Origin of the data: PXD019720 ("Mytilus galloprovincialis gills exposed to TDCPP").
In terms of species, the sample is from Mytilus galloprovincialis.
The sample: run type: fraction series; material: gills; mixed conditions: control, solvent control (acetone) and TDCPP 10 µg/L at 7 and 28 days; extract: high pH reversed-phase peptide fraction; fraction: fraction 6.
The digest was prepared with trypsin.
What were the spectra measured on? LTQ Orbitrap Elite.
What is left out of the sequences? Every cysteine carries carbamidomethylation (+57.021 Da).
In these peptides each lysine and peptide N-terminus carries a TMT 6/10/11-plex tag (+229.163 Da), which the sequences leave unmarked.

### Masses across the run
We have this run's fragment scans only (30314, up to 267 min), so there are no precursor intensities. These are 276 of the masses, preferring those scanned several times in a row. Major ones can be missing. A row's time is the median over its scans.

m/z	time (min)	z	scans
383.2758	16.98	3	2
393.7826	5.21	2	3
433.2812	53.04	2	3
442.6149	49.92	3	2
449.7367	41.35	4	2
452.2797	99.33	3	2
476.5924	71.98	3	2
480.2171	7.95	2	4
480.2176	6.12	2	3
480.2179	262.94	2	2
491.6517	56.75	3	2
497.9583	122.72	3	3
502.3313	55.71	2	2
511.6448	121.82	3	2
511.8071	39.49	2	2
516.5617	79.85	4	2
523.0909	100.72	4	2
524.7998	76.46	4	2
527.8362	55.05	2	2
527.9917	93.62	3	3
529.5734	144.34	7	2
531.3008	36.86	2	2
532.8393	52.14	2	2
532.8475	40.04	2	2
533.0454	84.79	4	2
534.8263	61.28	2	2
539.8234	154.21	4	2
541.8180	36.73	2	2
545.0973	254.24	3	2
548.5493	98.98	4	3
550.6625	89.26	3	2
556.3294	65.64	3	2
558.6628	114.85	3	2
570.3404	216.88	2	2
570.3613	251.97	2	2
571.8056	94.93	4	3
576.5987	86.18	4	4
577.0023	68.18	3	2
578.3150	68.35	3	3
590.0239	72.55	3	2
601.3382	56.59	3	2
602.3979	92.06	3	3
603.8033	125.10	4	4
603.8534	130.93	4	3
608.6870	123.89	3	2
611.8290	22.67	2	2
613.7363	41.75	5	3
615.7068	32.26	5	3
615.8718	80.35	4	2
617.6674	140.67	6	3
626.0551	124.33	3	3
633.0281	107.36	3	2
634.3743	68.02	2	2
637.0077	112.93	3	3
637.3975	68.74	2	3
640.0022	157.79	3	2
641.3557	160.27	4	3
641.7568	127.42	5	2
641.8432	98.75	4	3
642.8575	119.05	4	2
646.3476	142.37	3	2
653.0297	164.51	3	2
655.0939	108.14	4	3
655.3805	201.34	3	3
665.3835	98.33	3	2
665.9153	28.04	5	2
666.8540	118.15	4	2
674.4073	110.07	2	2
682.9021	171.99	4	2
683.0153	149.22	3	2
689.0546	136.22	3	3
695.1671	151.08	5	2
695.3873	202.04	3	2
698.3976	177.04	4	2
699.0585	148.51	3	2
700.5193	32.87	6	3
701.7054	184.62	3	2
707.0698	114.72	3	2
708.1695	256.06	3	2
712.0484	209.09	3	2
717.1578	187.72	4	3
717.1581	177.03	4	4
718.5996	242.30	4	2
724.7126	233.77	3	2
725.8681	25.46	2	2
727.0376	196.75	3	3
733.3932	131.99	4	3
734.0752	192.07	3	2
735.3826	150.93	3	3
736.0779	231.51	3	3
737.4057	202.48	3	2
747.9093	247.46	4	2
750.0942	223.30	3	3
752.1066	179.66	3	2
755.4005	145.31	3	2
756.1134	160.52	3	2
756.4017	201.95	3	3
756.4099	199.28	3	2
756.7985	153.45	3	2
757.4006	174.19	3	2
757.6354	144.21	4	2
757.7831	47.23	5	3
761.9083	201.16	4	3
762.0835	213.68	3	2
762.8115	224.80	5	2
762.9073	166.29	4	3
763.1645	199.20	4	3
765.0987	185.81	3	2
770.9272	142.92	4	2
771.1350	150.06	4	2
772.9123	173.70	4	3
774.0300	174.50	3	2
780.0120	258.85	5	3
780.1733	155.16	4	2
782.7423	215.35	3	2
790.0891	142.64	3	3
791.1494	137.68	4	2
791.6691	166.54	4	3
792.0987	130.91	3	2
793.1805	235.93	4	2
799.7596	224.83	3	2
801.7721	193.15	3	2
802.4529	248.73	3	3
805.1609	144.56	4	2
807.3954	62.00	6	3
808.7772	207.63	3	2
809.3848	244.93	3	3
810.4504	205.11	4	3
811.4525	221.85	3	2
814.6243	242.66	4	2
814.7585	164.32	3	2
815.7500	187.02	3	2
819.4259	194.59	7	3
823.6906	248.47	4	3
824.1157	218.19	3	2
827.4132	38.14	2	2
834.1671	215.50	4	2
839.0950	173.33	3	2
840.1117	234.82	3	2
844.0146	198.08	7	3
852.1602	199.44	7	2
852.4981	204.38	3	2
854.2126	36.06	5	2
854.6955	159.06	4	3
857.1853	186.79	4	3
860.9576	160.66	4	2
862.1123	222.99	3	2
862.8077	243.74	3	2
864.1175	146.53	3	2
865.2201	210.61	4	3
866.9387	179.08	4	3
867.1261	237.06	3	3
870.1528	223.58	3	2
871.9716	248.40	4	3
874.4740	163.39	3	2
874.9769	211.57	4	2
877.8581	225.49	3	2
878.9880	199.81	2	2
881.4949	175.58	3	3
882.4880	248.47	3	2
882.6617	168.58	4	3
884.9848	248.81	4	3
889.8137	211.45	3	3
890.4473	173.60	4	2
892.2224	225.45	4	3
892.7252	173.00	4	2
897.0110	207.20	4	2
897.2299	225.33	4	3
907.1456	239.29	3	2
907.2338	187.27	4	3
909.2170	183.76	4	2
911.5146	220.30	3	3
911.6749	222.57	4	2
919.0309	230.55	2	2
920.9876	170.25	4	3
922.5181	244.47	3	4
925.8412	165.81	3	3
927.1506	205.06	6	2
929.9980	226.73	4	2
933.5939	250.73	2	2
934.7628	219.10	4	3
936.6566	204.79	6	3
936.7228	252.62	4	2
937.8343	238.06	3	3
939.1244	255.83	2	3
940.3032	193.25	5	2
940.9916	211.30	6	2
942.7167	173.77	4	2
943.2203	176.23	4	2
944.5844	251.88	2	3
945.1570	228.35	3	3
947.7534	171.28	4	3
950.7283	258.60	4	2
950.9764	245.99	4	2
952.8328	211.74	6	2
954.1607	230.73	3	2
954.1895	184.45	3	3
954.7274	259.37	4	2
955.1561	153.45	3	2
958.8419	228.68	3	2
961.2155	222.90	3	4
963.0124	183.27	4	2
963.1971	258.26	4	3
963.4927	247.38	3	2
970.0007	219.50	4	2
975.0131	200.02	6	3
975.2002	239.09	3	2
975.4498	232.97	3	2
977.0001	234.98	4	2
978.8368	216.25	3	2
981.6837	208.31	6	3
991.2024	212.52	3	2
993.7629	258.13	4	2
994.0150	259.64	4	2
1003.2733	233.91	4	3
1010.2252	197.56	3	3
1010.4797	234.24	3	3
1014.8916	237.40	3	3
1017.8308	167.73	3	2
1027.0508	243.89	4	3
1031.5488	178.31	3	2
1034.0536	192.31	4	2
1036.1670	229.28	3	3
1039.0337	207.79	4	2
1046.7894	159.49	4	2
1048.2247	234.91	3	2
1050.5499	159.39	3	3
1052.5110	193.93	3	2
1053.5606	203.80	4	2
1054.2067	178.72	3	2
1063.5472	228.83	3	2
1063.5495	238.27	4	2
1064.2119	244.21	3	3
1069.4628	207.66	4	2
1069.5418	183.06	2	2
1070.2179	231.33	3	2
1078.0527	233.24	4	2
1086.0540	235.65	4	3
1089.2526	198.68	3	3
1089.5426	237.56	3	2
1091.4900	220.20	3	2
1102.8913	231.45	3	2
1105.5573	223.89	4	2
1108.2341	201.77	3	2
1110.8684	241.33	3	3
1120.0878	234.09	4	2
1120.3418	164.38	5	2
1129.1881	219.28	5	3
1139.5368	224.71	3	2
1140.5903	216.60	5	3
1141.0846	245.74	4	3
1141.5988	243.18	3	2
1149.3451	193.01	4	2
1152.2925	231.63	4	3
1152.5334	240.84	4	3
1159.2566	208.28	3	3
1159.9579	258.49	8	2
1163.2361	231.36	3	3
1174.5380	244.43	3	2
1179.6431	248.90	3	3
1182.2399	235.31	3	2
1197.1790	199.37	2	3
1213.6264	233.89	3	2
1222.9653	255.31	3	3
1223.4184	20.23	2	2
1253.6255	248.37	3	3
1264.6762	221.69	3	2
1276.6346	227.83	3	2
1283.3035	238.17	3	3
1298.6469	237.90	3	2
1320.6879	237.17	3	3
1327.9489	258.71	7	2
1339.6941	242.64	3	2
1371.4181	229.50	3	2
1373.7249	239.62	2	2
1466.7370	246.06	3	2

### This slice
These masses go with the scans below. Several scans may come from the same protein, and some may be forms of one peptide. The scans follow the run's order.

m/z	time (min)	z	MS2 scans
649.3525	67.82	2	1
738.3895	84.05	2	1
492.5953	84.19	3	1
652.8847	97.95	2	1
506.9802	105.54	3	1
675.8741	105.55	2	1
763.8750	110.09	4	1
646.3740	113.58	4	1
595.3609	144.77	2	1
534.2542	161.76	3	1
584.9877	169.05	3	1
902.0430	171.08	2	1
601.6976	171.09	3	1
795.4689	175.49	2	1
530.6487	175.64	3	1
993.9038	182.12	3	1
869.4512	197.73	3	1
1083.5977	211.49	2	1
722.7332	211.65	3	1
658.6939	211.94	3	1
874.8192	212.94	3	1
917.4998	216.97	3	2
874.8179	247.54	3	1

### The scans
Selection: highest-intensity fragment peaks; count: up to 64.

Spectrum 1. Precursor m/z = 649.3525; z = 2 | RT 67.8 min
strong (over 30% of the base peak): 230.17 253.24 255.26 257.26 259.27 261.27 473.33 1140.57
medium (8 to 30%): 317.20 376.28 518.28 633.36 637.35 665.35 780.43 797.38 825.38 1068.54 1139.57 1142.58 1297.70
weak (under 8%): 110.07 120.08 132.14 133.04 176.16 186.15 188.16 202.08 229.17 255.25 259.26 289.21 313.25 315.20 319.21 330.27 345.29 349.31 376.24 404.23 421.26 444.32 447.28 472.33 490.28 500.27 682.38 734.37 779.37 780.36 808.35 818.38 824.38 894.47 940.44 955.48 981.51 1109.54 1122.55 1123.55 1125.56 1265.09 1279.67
Annotation: 376.28 is y1, 473.33 is y2, 633.36 is y3, 780.43 is y4, 894.47 is y5, 981.51 is y6, 317.20 is b1, 404.23 is b2, 518.28 is b3, 665.35 is b4, 825.38 is b5, 500.27 is b3-H2O, 808.35 is b5-NH3, 289.21 is a1, 376.24 is a2, 490.28 is a3, 637.35 is a4, 797.38 is a5, 1297.70 is precursor, 120.08 is imm(F), 133.04 is imm(C(cam)), 230.17 is cleaved tag
Interpretation: SSNFCPK
Conf.: very high, 99%
Protein: SCO-spondin (MGAL_10B040589, A0A8B6DPQ0)

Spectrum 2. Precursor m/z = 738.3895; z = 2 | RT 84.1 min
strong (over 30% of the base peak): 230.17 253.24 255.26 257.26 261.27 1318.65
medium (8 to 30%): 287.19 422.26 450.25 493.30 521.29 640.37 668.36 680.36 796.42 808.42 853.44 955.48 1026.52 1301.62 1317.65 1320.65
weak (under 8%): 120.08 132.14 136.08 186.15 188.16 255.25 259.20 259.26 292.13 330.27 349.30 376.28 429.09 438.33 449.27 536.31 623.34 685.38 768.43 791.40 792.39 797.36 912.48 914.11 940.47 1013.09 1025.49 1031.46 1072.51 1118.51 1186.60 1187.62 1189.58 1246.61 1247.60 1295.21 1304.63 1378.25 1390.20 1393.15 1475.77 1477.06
Annotation: 376.28 is y1, 536.31 is y2, 623.34 is y3, 680.36 is y4, 808.42 is y5, 955.48 is y6, 1026.52 is y7, 1189.58 is y8, 287.19 is b1, 450.25 is b2, 521.29 is b3, 668.36 is b4, 796.42 is b5, 853.44 is b6, 940.47 is b7, 791.40 is y5-NH3, 259.20 is a1, 422.26 is a2, 493.30 is a3, 640.37 is a4, 768.43 is a5, 912.48 is a7, 1475.77 is precursor, 120.08 is imm(F), 136.08 is imm(Y), 230.17 is cleaved tag
Interpretation: GYAFQGSCK
Conf.: very high, 99%
Protein: SCO-spondin (MGAL_10B040589, A0A8B6DPQ0)

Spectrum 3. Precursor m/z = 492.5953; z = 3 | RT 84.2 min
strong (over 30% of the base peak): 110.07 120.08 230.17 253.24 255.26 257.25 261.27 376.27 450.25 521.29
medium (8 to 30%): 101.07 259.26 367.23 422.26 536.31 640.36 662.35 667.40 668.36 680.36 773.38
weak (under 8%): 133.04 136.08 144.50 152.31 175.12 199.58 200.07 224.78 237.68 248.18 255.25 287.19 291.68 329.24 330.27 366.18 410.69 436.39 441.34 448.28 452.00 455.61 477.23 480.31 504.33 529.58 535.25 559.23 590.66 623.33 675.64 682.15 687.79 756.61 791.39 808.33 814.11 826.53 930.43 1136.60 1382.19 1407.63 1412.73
The same neutral mass as scan 2, at another charge and at about the same time. Shared peaks include that scan's b1, b2, b3, b4, y1, y2, y3 and y4.
Annotation: 376.27 is y1, 536.31 is y2, 623.33 is y3, 680.36 is y4, 287.19 is b1, 450.25 is b2, 521.29 is b3, 668.36 is b4, 662.35 is y4-H2O, 791.39 is y5-NH3, 422.26 is a2, 640.36 is a4, 101.07 is imm(Q), 120.08 is imm(F), 133.04 is imm(C(cam)), 136.08 is imm(Y), 230.17 is cleaved tag
Interpretation: GYAFQGSCK
Conf.: very high, 99%
Protein: SCO-spondin (MGAL_10B040589, A0A8B6DPQ0)

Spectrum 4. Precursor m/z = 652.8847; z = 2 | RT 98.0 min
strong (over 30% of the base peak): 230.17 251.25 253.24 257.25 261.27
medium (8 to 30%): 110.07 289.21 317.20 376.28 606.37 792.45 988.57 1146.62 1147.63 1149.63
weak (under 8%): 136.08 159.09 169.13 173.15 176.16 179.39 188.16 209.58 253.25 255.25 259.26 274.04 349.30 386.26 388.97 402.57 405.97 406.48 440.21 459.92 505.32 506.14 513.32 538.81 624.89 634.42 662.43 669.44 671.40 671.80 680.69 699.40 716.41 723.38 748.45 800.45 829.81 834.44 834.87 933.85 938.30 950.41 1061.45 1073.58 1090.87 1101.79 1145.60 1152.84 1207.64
Annotation: 376.28 is y1, 505.32 is y2, 606.37 is y3, 792.45 is y4, 988.57 is y6, 317.20 is b1, 513.32 is b3, 699.40 is b4, 800.45 is b5, 289.21 is a1, 386.26 is a2, 671.40 is a4, 159.09 is imm(W), 230.17 is cleaved tag
Interpretation: SPVWTEK
Conf.: very high, 99%
Protein: Uncharacterized protein (MGAL_10B044415, A0A8B6F4R0)

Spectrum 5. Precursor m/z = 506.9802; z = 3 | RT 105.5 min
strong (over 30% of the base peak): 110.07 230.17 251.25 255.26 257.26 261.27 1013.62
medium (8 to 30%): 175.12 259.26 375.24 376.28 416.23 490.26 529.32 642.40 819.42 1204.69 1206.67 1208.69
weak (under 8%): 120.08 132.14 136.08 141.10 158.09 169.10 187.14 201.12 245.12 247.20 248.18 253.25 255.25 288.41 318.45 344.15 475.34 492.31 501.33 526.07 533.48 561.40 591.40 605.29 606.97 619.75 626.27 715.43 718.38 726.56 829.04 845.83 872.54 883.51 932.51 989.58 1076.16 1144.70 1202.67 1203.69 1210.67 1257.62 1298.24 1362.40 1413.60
Annotation: 175.12 is y1, 375.24 is y3, 490.26 is y4, 605.29 is y5, 718.38 is y6, 819.42 is y7, 932.51 is y8, 1144.70 is b6, 158.09 is y1-NH3, 245.12 is y2-NH3, 230.17 is cleaved tag
Interpretation: KLTLDDLSR
Conf.: high, 90%
Protein: Uncharacterized protein (MGAL_10B038994, A0A8B6EAB2)

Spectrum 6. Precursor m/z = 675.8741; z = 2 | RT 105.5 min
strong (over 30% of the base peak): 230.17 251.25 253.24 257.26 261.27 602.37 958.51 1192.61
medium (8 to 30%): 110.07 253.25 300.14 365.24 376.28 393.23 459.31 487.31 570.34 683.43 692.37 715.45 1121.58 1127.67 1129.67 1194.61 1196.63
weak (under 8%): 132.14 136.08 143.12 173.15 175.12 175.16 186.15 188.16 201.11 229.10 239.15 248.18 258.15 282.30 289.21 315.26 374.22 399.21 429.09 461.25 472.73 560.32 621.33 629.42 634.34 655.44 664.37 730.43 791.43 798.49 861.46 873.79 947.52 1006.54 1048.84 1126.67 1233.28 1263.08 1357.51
Annotation: 175.12 is y1, 461.25 is y5, 560.32 is y6, 730.43 is y8, 861.46 is y9, 958.51 is y10, 393.23 is b1, 621.33 is b3, 692.37 is b4, 791.43 is b5, 947.52 is b7, 365.24 is a1, 664.37 is a4, 136.08 is imm(Y), 230.17 is cleaved tag
Interpretation: YPMAVVGTAGR
Conf.: high, 90%
Protein: mRNA export factor (MGAL_10B068735, A0A8B6E2J0)

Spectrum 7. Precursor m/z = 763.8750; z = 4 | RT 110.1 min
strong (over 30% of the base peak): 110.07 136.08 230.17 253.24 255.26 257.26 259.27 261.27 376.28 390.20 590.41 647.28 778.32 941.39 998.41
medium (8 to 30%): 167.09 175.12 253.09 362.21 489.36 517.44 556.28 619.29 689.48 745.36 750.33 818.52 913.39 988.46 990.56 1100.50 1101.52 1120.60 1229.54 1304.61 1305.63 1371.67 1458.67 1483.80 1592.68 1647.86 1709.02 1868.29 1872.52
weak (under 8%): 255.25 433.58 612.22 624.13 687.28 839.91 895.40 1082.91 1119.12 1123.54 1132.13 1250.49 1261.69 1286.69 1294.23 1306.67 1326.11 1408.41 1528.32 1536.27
Annotation: 376.28 is y1, 489.36 is y2, 590.41 is y3, 689.48 is y4, 818.52 is y5, 990.56 is y7, 390.20 is b1, 647.28 is b3, 778.32 is b4, 941.39 is b5, 998.41 is b6, 1250.49 is b8, 362.21 is a1, 619.29 is a3, 750.33 is a4, 913.39 is a5, 253.09 is HD internal, 110.07 is imm(H), 136.08 is imm(Y), 230.17 is cleaved tag
Interpretation: CPCMYGHDYYKEGDEVTIK
Conf.: very high, 99%
Protein: SCO-spondin (MGAL_10B040589, A0A8B6DPQ0)

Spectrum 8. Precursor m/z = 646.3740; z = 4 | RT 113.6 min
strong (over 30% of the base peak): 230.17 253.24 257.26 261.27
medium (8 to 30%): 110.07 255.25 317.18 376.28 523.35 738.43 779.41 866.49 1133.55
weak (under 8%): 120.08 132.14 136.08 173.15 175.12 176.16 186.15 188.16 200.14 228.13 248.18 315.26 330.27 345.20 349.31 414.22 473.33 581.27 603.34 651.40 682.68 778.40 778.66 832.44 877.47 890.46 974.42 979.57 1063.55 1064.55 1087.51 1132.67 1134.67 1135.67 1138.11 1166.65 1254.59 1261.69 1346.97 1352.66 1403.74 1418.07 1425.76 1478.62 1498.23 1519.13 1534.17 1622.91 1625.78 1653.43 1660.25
Annotation: 376.28 is y1, 523.35 is y2, 651.40 is y3, 738.43 is y4, 866.49 is y5, 979.57 is y6, 345.20 is b1, 120.08 is imm(F), 230.17 is cleaved tag
Interpretation: DKDENKWLQSQFK
Conf.: high, 90%
Protein: C-type lectin domain-containing protein (MGAL_10B070121, A0A8B6HL76)

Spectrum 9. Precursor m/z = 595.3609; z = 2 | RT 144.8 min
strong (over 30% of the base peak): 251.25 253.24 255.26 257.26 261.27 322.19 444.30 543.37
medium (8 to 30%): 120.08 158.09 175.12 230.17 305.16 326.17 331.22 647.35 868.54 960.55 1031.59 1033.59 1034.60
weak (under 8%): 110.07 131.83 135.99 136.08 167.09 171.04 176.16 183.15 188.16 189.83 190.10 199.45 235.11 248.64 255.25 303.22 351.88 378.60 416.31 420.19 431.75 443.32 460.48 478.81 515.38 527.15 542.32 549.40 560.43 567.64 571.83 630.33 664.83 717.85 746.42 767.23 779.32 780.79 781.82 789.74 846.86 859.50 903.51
Annotation: 175.12 is y1, 322.19 is y2, 647.35 is y5, 746.42 is y6, 859.50 is y7, 331.22 is b1, 444.30 is b2, 543.37 is b3, 868.54 is b6, 158.09 is y1-NH3, 305.16 is y2-NH3, 420.19 is y3-NH3, 630.33 is y5-NH3, 303.22 is a1, 416.31 is a2, 515.38 is a3, 326.17 is PLD internal, 120.08 is imm(F), 230.17 is cleaved tag
Interpretation: TIVPLDFR
Conf.: very high, 99%
Protein: Uncharacterized protein (MGAL_10B044415, A0A8B6F4R0)

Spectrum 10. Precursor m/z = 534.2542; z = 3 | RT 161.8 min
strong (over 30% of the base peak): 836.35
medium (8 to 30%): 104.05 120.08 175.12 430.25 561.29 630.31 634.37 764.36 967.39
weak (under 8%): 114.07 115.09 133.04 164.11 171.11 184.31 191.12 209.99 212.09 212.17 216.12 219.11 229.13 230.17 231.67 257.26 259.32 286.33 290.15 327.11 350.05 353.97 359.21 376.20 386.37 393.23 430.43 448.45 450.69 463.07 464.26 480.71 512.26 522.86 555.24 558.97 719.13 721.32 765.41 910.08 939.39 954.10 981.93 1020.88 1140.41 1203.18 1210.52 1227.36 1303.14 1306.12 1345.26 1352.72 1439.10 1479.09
Annotation: 175.12 is y1, 393.23 is y3, 464.26 is y4, 634.37 is y6, 765.41 is y7, 359.21 is b1, 430.25 is b2, 561.29 is b3, 721.32 is b4, 836.35 is b5, 967.39 is b6, 229.13 is y2-NH3, 376.20 is y3-NH3, 939.39 is a6, 171.11 is VA internal, 191.12 is AF-CO internal, 219.11 is AF internal, 290.15 is AAF internal, 104.05 is imm(M), 120.08 is imm(F), 133.04 is imm(C(cam)), 230.17 is cleaved tag
Interpretation: EAMCDMVAAFAR
Conf.: very high, 99%
Protein: SCO-spondin (MGAL_10B040589, A0A8B6DPQ0)

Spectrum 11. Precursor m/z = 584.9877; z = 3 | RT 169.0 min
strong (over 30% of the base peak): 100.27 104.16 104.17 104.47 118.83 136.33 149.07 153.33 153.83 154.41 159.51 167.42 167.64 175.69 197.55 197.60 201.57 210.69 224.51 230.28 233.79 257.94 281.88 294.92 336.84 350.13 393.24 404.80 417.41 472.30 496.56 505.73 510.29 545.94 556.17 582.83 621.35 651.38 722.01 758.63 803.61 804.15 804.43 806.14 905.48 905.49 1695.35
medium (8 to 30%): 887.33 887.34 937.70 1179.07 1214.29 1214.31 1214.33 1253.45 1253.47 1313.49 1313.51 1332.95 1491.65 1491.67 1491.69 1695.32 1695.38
Annotation: 804.43 is y7, 905.48 is y8, 393.24 is b1, 621.35 is b3
Interpretation: YLDNLTWSSVVAR
Conf.: high, 90%
Protein: Histone deacetylase 11 (MGAL_10B059954, A0A8B6DMI9)

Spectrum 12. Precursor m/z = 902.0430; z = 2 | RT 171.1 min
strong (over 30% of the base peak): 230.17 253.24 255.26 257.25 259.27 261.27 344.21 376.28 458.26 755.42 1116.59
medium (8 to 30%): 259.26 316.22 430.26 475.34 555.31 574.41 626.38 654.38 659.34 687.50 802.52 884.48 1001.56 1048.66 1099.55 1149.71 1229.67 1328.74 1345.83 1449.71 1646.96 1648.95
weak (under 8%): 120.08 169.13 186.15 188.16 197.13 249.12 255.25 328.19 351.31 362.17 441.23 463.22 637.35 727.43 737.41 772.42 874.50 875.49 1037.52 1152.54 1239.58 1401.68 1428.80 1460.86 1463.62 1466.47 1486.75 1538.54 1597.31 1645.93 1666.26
Annotation: 376.28 is y1, 475.34 is y2, 574.41 is y3, 687.50 is y4, 802.52 is y5, 1048.66 is y7, 1149.71 is y8, 1345.83 is y10, 344.21 is b1, 458.26 is b2, 555.31 is b3, 654.38 is b4, 755.42 is b5, 1001.56 is b7, 1116.59 is b8, 1229.67 is b9, 1328.74 is b10, 441.23 is b2-NH3, 637.35 is b4-NH3, 737.41 is b5-H2O, 884.48 is b6-H2O, 1099.55 is b8-NH3, 316.22 is a1, 430.26 is a2, 626.38 is a4, 727.43 is a5, 169.13 is PV-CO internal, 197.13 is PV internal, 249.12 is TF internal, 328.19 is VDI internal, 362.17 is FVD internal, 463.22 is TFVD internal, 659.34 is PVTFVD internal, 120.08 is imm(F), 230.17 is cleaved tag
Interpretation: NNPVTFVDIVVK
Conf.: very high, 99%
Protein: SCO-spondin (MGAL_10B040589, A0A8B6DPQ0)

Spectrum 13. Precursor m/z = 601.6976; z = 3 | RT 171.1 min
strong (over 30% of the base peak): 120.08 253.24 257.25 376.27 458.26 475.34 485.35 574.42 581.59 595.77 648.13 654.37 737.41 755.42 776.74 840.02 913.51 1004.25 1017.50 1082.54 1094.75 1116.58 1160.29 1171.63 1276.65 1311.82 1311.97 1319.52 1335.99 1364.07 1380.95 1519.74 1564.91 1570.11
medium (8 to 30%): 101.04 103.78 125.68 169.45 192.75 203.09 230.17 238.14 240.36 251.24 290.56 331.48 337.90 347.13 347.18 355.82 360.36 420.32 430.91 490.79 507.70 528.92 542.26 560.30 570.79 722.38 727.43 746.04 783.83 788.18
The same neutral mass as scan 12, at another charge and at about the same time. The peaks in common include scan 12's b2, b4, b5, b8, y1, y2 and y3.
Annotation: 376.27 is y1, 475.34 is y2, 574.42 is y3, 458.26 is b2, 654.37 is b4, 755.42 is b5, 1116.58 is b8, 737.41 is b5-H2O, 727.43 is a5, 120.08 is imm(F), 230.17 is cleaved tag
Interpretation: NNPVTFVDIVVK
Conf.: very high, 99%
Protein: SCO-spondin (MGAL_10B040589, A0A8B6DPQ0)

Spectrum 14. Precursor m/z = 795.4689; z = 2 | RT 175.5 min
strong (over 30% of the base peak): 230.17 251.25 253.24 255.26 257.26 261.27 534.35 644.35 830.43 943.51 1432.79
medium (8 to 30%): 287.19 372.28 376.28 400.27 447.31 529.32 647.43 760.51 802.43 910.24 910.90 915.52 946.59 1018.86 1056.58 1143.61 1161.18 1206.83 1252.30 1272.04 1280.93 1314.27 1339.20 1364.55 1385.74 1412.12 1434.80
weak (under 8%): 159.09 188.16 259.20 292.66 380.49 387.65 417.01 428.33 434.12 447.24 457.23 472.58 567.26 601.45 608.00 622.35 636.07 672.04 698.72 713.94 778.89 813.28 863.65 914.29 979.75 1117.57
Annotation: 376.28 is y1, 447.31 is y2, 534.35 is y3, 647.43 is y4, 760.51 is y5, 946.59 is y6, 287.19 is b1, 400.27 is b2, 529.32 is b3, 644.35 is b4, 830.43 is b5, 943.51 is b6, 259.20 is a1, 372.28 is a2, 802.43 is a5, 915.52 is a6, 159.09 is imm(W), 230.17 is cleaved tag
Interpretation: GIEDWIISAK
Conf.: very high, 99%
Protein: Uncharacterized protein (MGAL_10B044415, A0A8B6F4R0)

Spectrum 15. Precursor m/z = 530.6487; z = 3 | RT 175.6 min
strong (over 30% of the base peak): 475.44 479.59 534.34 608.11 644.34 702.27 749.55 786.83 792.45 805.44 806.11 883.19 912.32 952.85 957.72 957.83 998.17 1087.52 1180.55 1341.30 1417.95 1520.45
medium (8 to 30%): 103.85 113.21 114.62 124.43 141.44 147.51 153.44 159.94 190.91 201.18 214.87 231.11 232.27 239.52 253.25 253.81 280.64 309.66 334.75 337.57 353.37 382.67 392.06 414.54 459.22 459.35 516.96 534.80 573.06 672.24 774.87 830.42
Same neutral mass as scan 14, at another charge and at about the same time. The peaks in common include that scan's b4, b5 and y3.
Annotation: 534.34 is y3, 644.34 is b4, 830.42 is b5
Interpretation: GIEDWIISAK
Conf.: high, 90%
Protein: Uncharacterized protein (MGAL_10B044415, A0A8B6F4R0)

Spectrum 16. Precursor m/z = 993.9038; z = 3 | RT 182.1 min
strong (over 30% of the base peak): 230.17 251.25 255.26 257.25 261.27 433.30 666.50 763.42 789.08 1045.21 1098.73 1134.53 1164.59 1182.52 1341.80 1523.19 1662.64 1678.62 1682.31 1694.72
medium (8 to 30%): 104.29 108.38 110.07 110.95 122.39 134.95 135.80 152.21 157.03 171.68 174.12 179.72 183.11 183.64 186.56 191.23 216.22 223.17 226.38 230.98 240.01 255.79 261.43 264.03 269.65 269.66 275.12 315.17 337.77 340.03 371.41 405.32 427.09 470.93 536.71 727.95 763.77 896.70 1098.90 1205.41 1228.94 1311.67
Annotation: 433.30 is y2, 763.42 is y6, 1164.59 is y10, 1311.67 is y11, 1098.73 is b6, 1341.80 is b8, 727.95 is b9++, 230.17 is cleaved tag
Interpretation: KIGIIDENLITFSSNLGTGDGK
Conf.: high, 90%
Protein: SCO-spondin (MGAL_10B040589, A0A8B6DPQ0)

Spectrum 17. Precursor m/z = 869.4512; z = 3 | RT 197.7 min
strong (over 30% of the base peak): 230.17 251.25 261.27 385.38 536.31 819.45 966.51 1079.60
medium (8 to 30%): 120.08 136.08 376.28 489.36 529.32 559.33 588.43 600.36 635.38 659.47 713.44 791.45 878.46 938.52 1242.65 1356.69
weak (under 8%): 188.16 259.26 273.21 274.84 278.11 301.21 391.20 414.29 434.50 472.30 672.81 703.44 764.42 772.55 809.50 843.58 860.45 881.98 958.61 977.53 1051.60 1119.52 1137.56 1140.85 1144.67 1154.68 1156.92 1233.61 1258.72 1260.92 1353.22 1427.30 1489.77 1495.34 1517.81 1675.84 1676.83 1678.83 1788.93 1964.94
Annotation: 376.28 is y1, 536.31 is y2, 635.38 is y3, 764.42 is y4, 878.46 is y5, 977.53 is y6, 1137.56 is y7, 472.30 is b2, 559.33 is b3, 819.45 is b5, 966.51 is b6, 1079.60 is b7, 1242.65 is b8, 1356.69 is b9, 860.45 is y5-H2O, 1233.61 is y8-NH3, 791.45 is a5, 938.52 is a6, 1051.60 is a7, 391.20 is LYN internal, 120.08 is imm(F), 136.08 is imm(Y), 230.17 is cleaved tag
Interpretation: LESPYFLYNLCVNEVCK
Conf.: very high, 99%
Protein: SCO-spondin (MGAL_10B040589, A0A8B6DPQ0)

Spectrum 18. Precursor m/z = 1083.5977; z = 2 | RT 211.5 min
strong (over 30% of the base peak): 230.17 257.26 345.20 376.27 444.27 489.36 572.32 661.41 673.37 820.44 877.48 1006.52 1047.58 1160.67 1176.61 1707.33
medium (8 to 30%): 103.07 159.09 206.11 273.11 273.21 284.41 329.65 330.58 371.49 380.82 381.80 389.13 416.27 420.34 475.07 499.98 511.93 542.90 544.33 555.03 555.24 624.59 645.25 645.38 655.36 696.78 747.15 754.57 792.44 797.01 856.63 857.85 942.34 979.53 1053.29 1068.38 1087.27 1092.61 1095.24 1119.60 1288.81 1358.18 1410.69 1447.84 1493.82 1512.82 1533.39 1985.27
Annotation: 376.27 is y1, 489.36 is y2, 661.41 is y4, 877.48 is y6, 1047.58 is y8, 1160.67 is y9, 1493.82 is y11, 345.20 is b1, 444.27 is b2, 572.32 is b3, 673.37 is b4, 820.44 is b5, 1006.52 is b6, 1119.60 is b7, 1176.61 is b8, 655.36 is b4-H2O, 416.27 is a2, 544.33 is a3, 645.38 is a4, 792.44 is a5, 389.13 is TDGD internal, 159.09 is imm(W), 230.17 is cleaved tag
Interpretation: DVQTFWLGITDGDLK
Conf.: very high, 99%
Protein: C-type lectin domain-containing protein (MGAL_10B070121, A0A8B6HL76)

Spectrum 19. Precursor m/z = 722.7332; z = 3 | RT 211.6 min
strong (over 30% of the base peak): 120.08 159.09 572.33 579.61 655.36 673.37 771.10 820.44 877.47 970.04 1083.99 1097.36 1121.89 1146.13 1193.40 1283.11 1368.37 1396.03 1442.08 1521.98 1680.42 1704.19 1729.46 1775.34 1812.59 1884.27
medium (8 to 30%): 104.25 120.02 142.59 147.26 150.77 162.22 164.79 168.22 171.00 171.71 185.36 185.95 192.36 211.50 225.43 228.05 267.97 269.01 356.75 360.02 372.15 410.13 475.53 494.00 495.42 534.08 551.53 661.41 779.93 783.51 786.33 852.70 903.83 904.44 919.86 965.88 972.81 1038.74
Same neutral mass as scan 18, at another charge and at about the same time. Recurring here: scan 18's b3, b4, b5, y4 and y6.
Annotation: 661.41 is y4, 877.47 is y6, 572.33 is b3, 673.37 is b4, 820.44 is b5, 655.36 is b4-H2O, 120.08 is imm(F), 159.09 is imm(W)
Interpretation: DVQTFWLGITDGDLK
Conf.: high, 90%
Protein: C-type lectin domain-containing protein (MGAL_10B070121, A0A8B6HL76)

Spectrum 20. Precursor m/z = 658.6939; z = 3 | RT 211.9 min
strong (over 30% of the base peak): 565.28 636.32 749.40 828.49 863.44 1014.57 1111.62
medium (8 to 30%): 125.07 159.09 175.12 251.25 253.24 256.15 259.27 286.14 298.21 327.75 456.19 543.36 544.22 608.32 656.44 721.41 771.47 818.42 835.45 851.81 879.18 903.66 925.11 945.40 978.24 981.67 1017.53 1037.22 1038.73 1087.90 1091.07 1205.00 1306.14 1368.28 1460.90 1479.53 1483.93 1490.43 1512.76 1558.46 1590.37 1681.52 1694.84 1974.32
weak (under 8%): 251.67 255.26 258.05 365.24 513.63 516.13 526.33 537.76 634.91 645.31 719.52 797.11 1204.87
Annotation: 175.12 is y1, 543.36 is y5, 656.44 is y6, 771.47 is y7, 828.49 is y8, 1014.57 is y9, 1111.62 is y10, 565.28 is b3, 636.32 is b4, 749.40 is b5, 863.44 is b6, 526.33 is y5-NH3, 365.24 is a1, 608.32 is a4, 721.41 is a5, 835.45 is a6, 286.14 is GDI internal, 298.21 is IIA internal, 456.19 is PWGD internal, 159.09 is imm(W)
Interpretation: YGDALNPWGDIIAIAR
Conf.: very high, 99%
Protein: Uncharacterized protein (MGAL_10B044415, A0A8B6F4R0)

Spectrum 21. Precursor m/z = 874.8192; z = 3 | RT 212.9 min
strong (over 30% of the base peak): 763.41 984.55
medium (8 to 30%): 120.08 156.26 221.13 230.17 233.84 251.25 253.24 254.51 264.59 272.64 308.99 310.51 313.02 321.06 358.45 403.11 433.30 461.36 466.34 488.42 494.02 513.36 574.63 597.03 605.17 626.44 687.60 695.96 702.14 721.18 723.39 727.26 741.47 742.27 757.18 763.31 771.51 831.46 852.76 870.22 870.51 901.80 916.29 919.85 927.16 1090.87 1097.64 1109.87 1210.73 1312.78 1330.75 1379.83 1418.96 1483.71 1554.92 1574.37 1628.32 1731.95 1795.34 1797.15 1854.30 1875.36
Compared with scan 16, the neutral mass is about 357.25 Da lighter. The peaks in common include that scan's y2 and y6. Moved by the same mass: scan 16's b6 to 741.47 (b5 here), b8 to 984.55 (b7 here).
Annotation: 433.30 is y2, 763.41 is y6, 513.36 is b3, 626.44 is b4, 741.47 is b5, 870.51 is b6, 984.55 is b7, 1097.64 is b8, 1210.73 is b9, 120.08 is imm(F), 230.17 is cleaved tag
Interpretation: IGIIDENLITFSSNLGTGDGK
Conf.: high, 90%
Protein: SCO-spondin (MGAL_10B040589, A0A8B6DPQ0)

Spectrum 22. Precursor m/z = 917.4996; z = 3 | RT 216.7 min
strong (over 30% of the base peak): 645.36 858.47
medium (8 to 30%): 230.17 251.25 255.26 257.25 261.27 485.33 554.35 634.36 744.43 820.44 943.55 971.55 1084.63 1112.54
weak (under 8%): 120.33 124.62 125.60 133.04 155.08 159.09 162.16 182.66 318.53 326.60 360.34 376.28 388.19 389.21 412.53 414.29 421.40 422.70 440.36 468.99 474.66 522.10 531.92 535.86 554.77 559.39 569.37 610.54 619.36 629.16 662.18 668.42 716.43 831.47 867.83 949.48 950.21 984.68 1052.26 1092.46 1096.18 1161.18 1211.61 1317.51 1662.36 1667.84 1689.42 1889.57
Annotation: 376.28 is y1, 634.36 is y3, 820.44 is y4, 949.48 is y5, 1112.54 is y6, 1211.61 is y7, 414.29 is b2, 485.33 is b3, 645.36 is b4, 744.43 is b5, 858.47 is b6, 971.55 is b7, 1084.63 is b8, 716.43 is a5, 943.55 is a7, 155.08 is PG internal, 133.04 is imm(C(cam)), 159.09 is imm(W), 230.17 is cleaved tag
Interpretation: LAACVNIIPGITSVYEWEEK
Conf.: very high, 99%
Protein: Periplasmic divalent cation tolerance protein (MGAL_10B025491, A0A8B6HSX7)

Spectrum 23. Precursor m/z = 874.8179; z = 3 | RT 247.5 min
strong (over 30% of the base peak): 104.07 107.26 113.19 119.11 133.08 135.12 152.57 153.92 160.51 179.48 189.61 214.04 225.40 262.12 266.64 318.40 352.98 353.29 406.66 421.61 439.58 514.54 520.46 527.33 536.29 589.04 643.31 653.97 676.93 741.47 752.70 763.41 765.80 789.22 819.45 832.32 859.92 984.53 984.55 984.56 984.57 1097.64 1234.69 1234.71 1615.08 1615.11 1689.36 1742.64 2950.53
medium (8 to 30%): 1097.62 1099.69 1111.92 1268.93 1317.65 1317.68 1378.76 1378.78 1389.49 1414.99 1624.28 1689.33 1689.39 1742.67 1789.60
The same precursor as scan 21, but 35 min later. The peaks in common include that scan's b5, b7, b8 and y6.
Annotation: 763.41 is y6, 741.47 is b5, 984.56 is b7, 1097.64 is b8
Interpretation: IGIIDENLITFSSNLGTGDGK
Conf.: low, 60%
Protein: SCO-spondin (MGAL_10B040589, A0A8B6DPQ0), if the peptide is right

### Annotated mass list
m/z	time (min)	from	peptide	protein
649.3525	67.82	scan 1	SSNFCPK	SCO-spondin (A0A8B6DPQ0)
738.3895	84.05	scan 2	GYAFQGSCK	SCO-spondin (A0A8B6DPQ0)
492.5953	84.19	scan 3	GYAFQGSCK	SCO-spondin (A0A8B6DPQ0)
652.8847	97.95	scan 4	SPVWTEK	Uncharacterized protein (A0A8B6F4R0)
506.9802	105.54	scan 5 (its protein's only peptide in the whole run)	KLTLDDLSR	Uncharacterized protein (A0A8B6EAB2) (rests on one peptide)
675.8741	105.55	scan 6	YPMAVVGTAGR	mRNA export factor (A0A8B6E2J0)
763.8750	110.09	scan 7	CPCMYGHDYYKEGDEVTIK	SCO-spondin (A0A8B6DPQ0)
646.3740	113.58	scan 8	DKDENKWLQSQFK	C-type lectin domain-containing protein (A0A8B6HL76)
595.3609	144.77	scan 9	TIVPLDFR	Uncharacterized protein (A0A8B6F4R0)
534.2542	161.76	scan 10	EAMCDMVAAFAR	SCO-spondin (A0A8B6DPQ0)
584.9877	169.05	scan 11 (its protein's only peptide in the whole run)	YLDNLTWSSVVAR	Histone deacetylase 11 (A0A8B6DMI9) (rests on one peptide)
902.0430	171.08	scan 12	NNPVTFVDIVVK	SCO-spondin (A0A8B6DPQ0)
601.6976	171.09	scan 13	NNPVTFVDIVVK	SCO-spondin (A0A8B6DPQ0)
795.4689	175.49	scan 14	GIEDWIISAK	Uncharacterized protein (A0A8B6F4R0)
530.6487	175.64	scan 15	GIEDWIISAK	Uncharacterized protein (A0A8B6F4R0)
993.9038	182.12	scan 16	KIGIIDENLITFSSNLGTGDGK	SCO-spondin (A0A8B6DPQ0)
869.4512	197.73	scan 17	LESPYFLYNLCVNEVCK	SCO-spondin (A0A8B6DPQ0)
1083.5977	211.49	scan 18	DVQTFWLGITDGDLK	C-type lectin domain-containing protein (A0A8B6HL76)
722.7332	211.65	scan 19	DVQTFWLGITDGDLK	C-type lectin domain-containing protein (A0A8B6HL76)
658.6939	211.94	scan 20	YGDALNPWGDIIAIAR	Uncharacterized protein (A0A8B6F4R0)
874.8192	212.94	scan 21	IGIIDENLITFSSNLGTGDGK	SCO-spondin (A0A8B6DPQ0)
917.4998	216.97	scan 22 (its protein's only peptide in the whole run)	LAACVNIIPGITSVYEWEEK	Periplasmic divalent cation tolerance protein (A0A8B6HSX7) (rests on one peptide)
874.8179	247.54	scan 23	IGIIDENLITFSSNLGTGDGK (uncertain)	SCO-spondin (A0A8B6DPQ0), if the peptide is right

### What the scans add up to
- Scans 1, 2, 3, 7, 10, 12, 13, 16, 17 and 21: 8 peptides of SCO-spondin (MGAL_10B040589, A0A8B6DPQ0). These scans cover residues 446-462, 493-499, 853-864, 1050-1068, 1106-1114, 2622-2643 and 3695-3706 of its 4032 residues. Scan 23 may belong here too.
- Scans 4, 9, 14, 15 and 20: 4 peptides of Uncharacterized protein (MGAL_10B044415, A0A8B6F4R0). These scans cover residues 152-168, 238-245 and 273-288 of its 349 residues.
- Scans 8, 18 and 19: 2 peptides of C-type lectin domain-containing protein (MGAL_10B070121, A0A8B6HL76). These scans cover residues 90-117 of its 265 residues.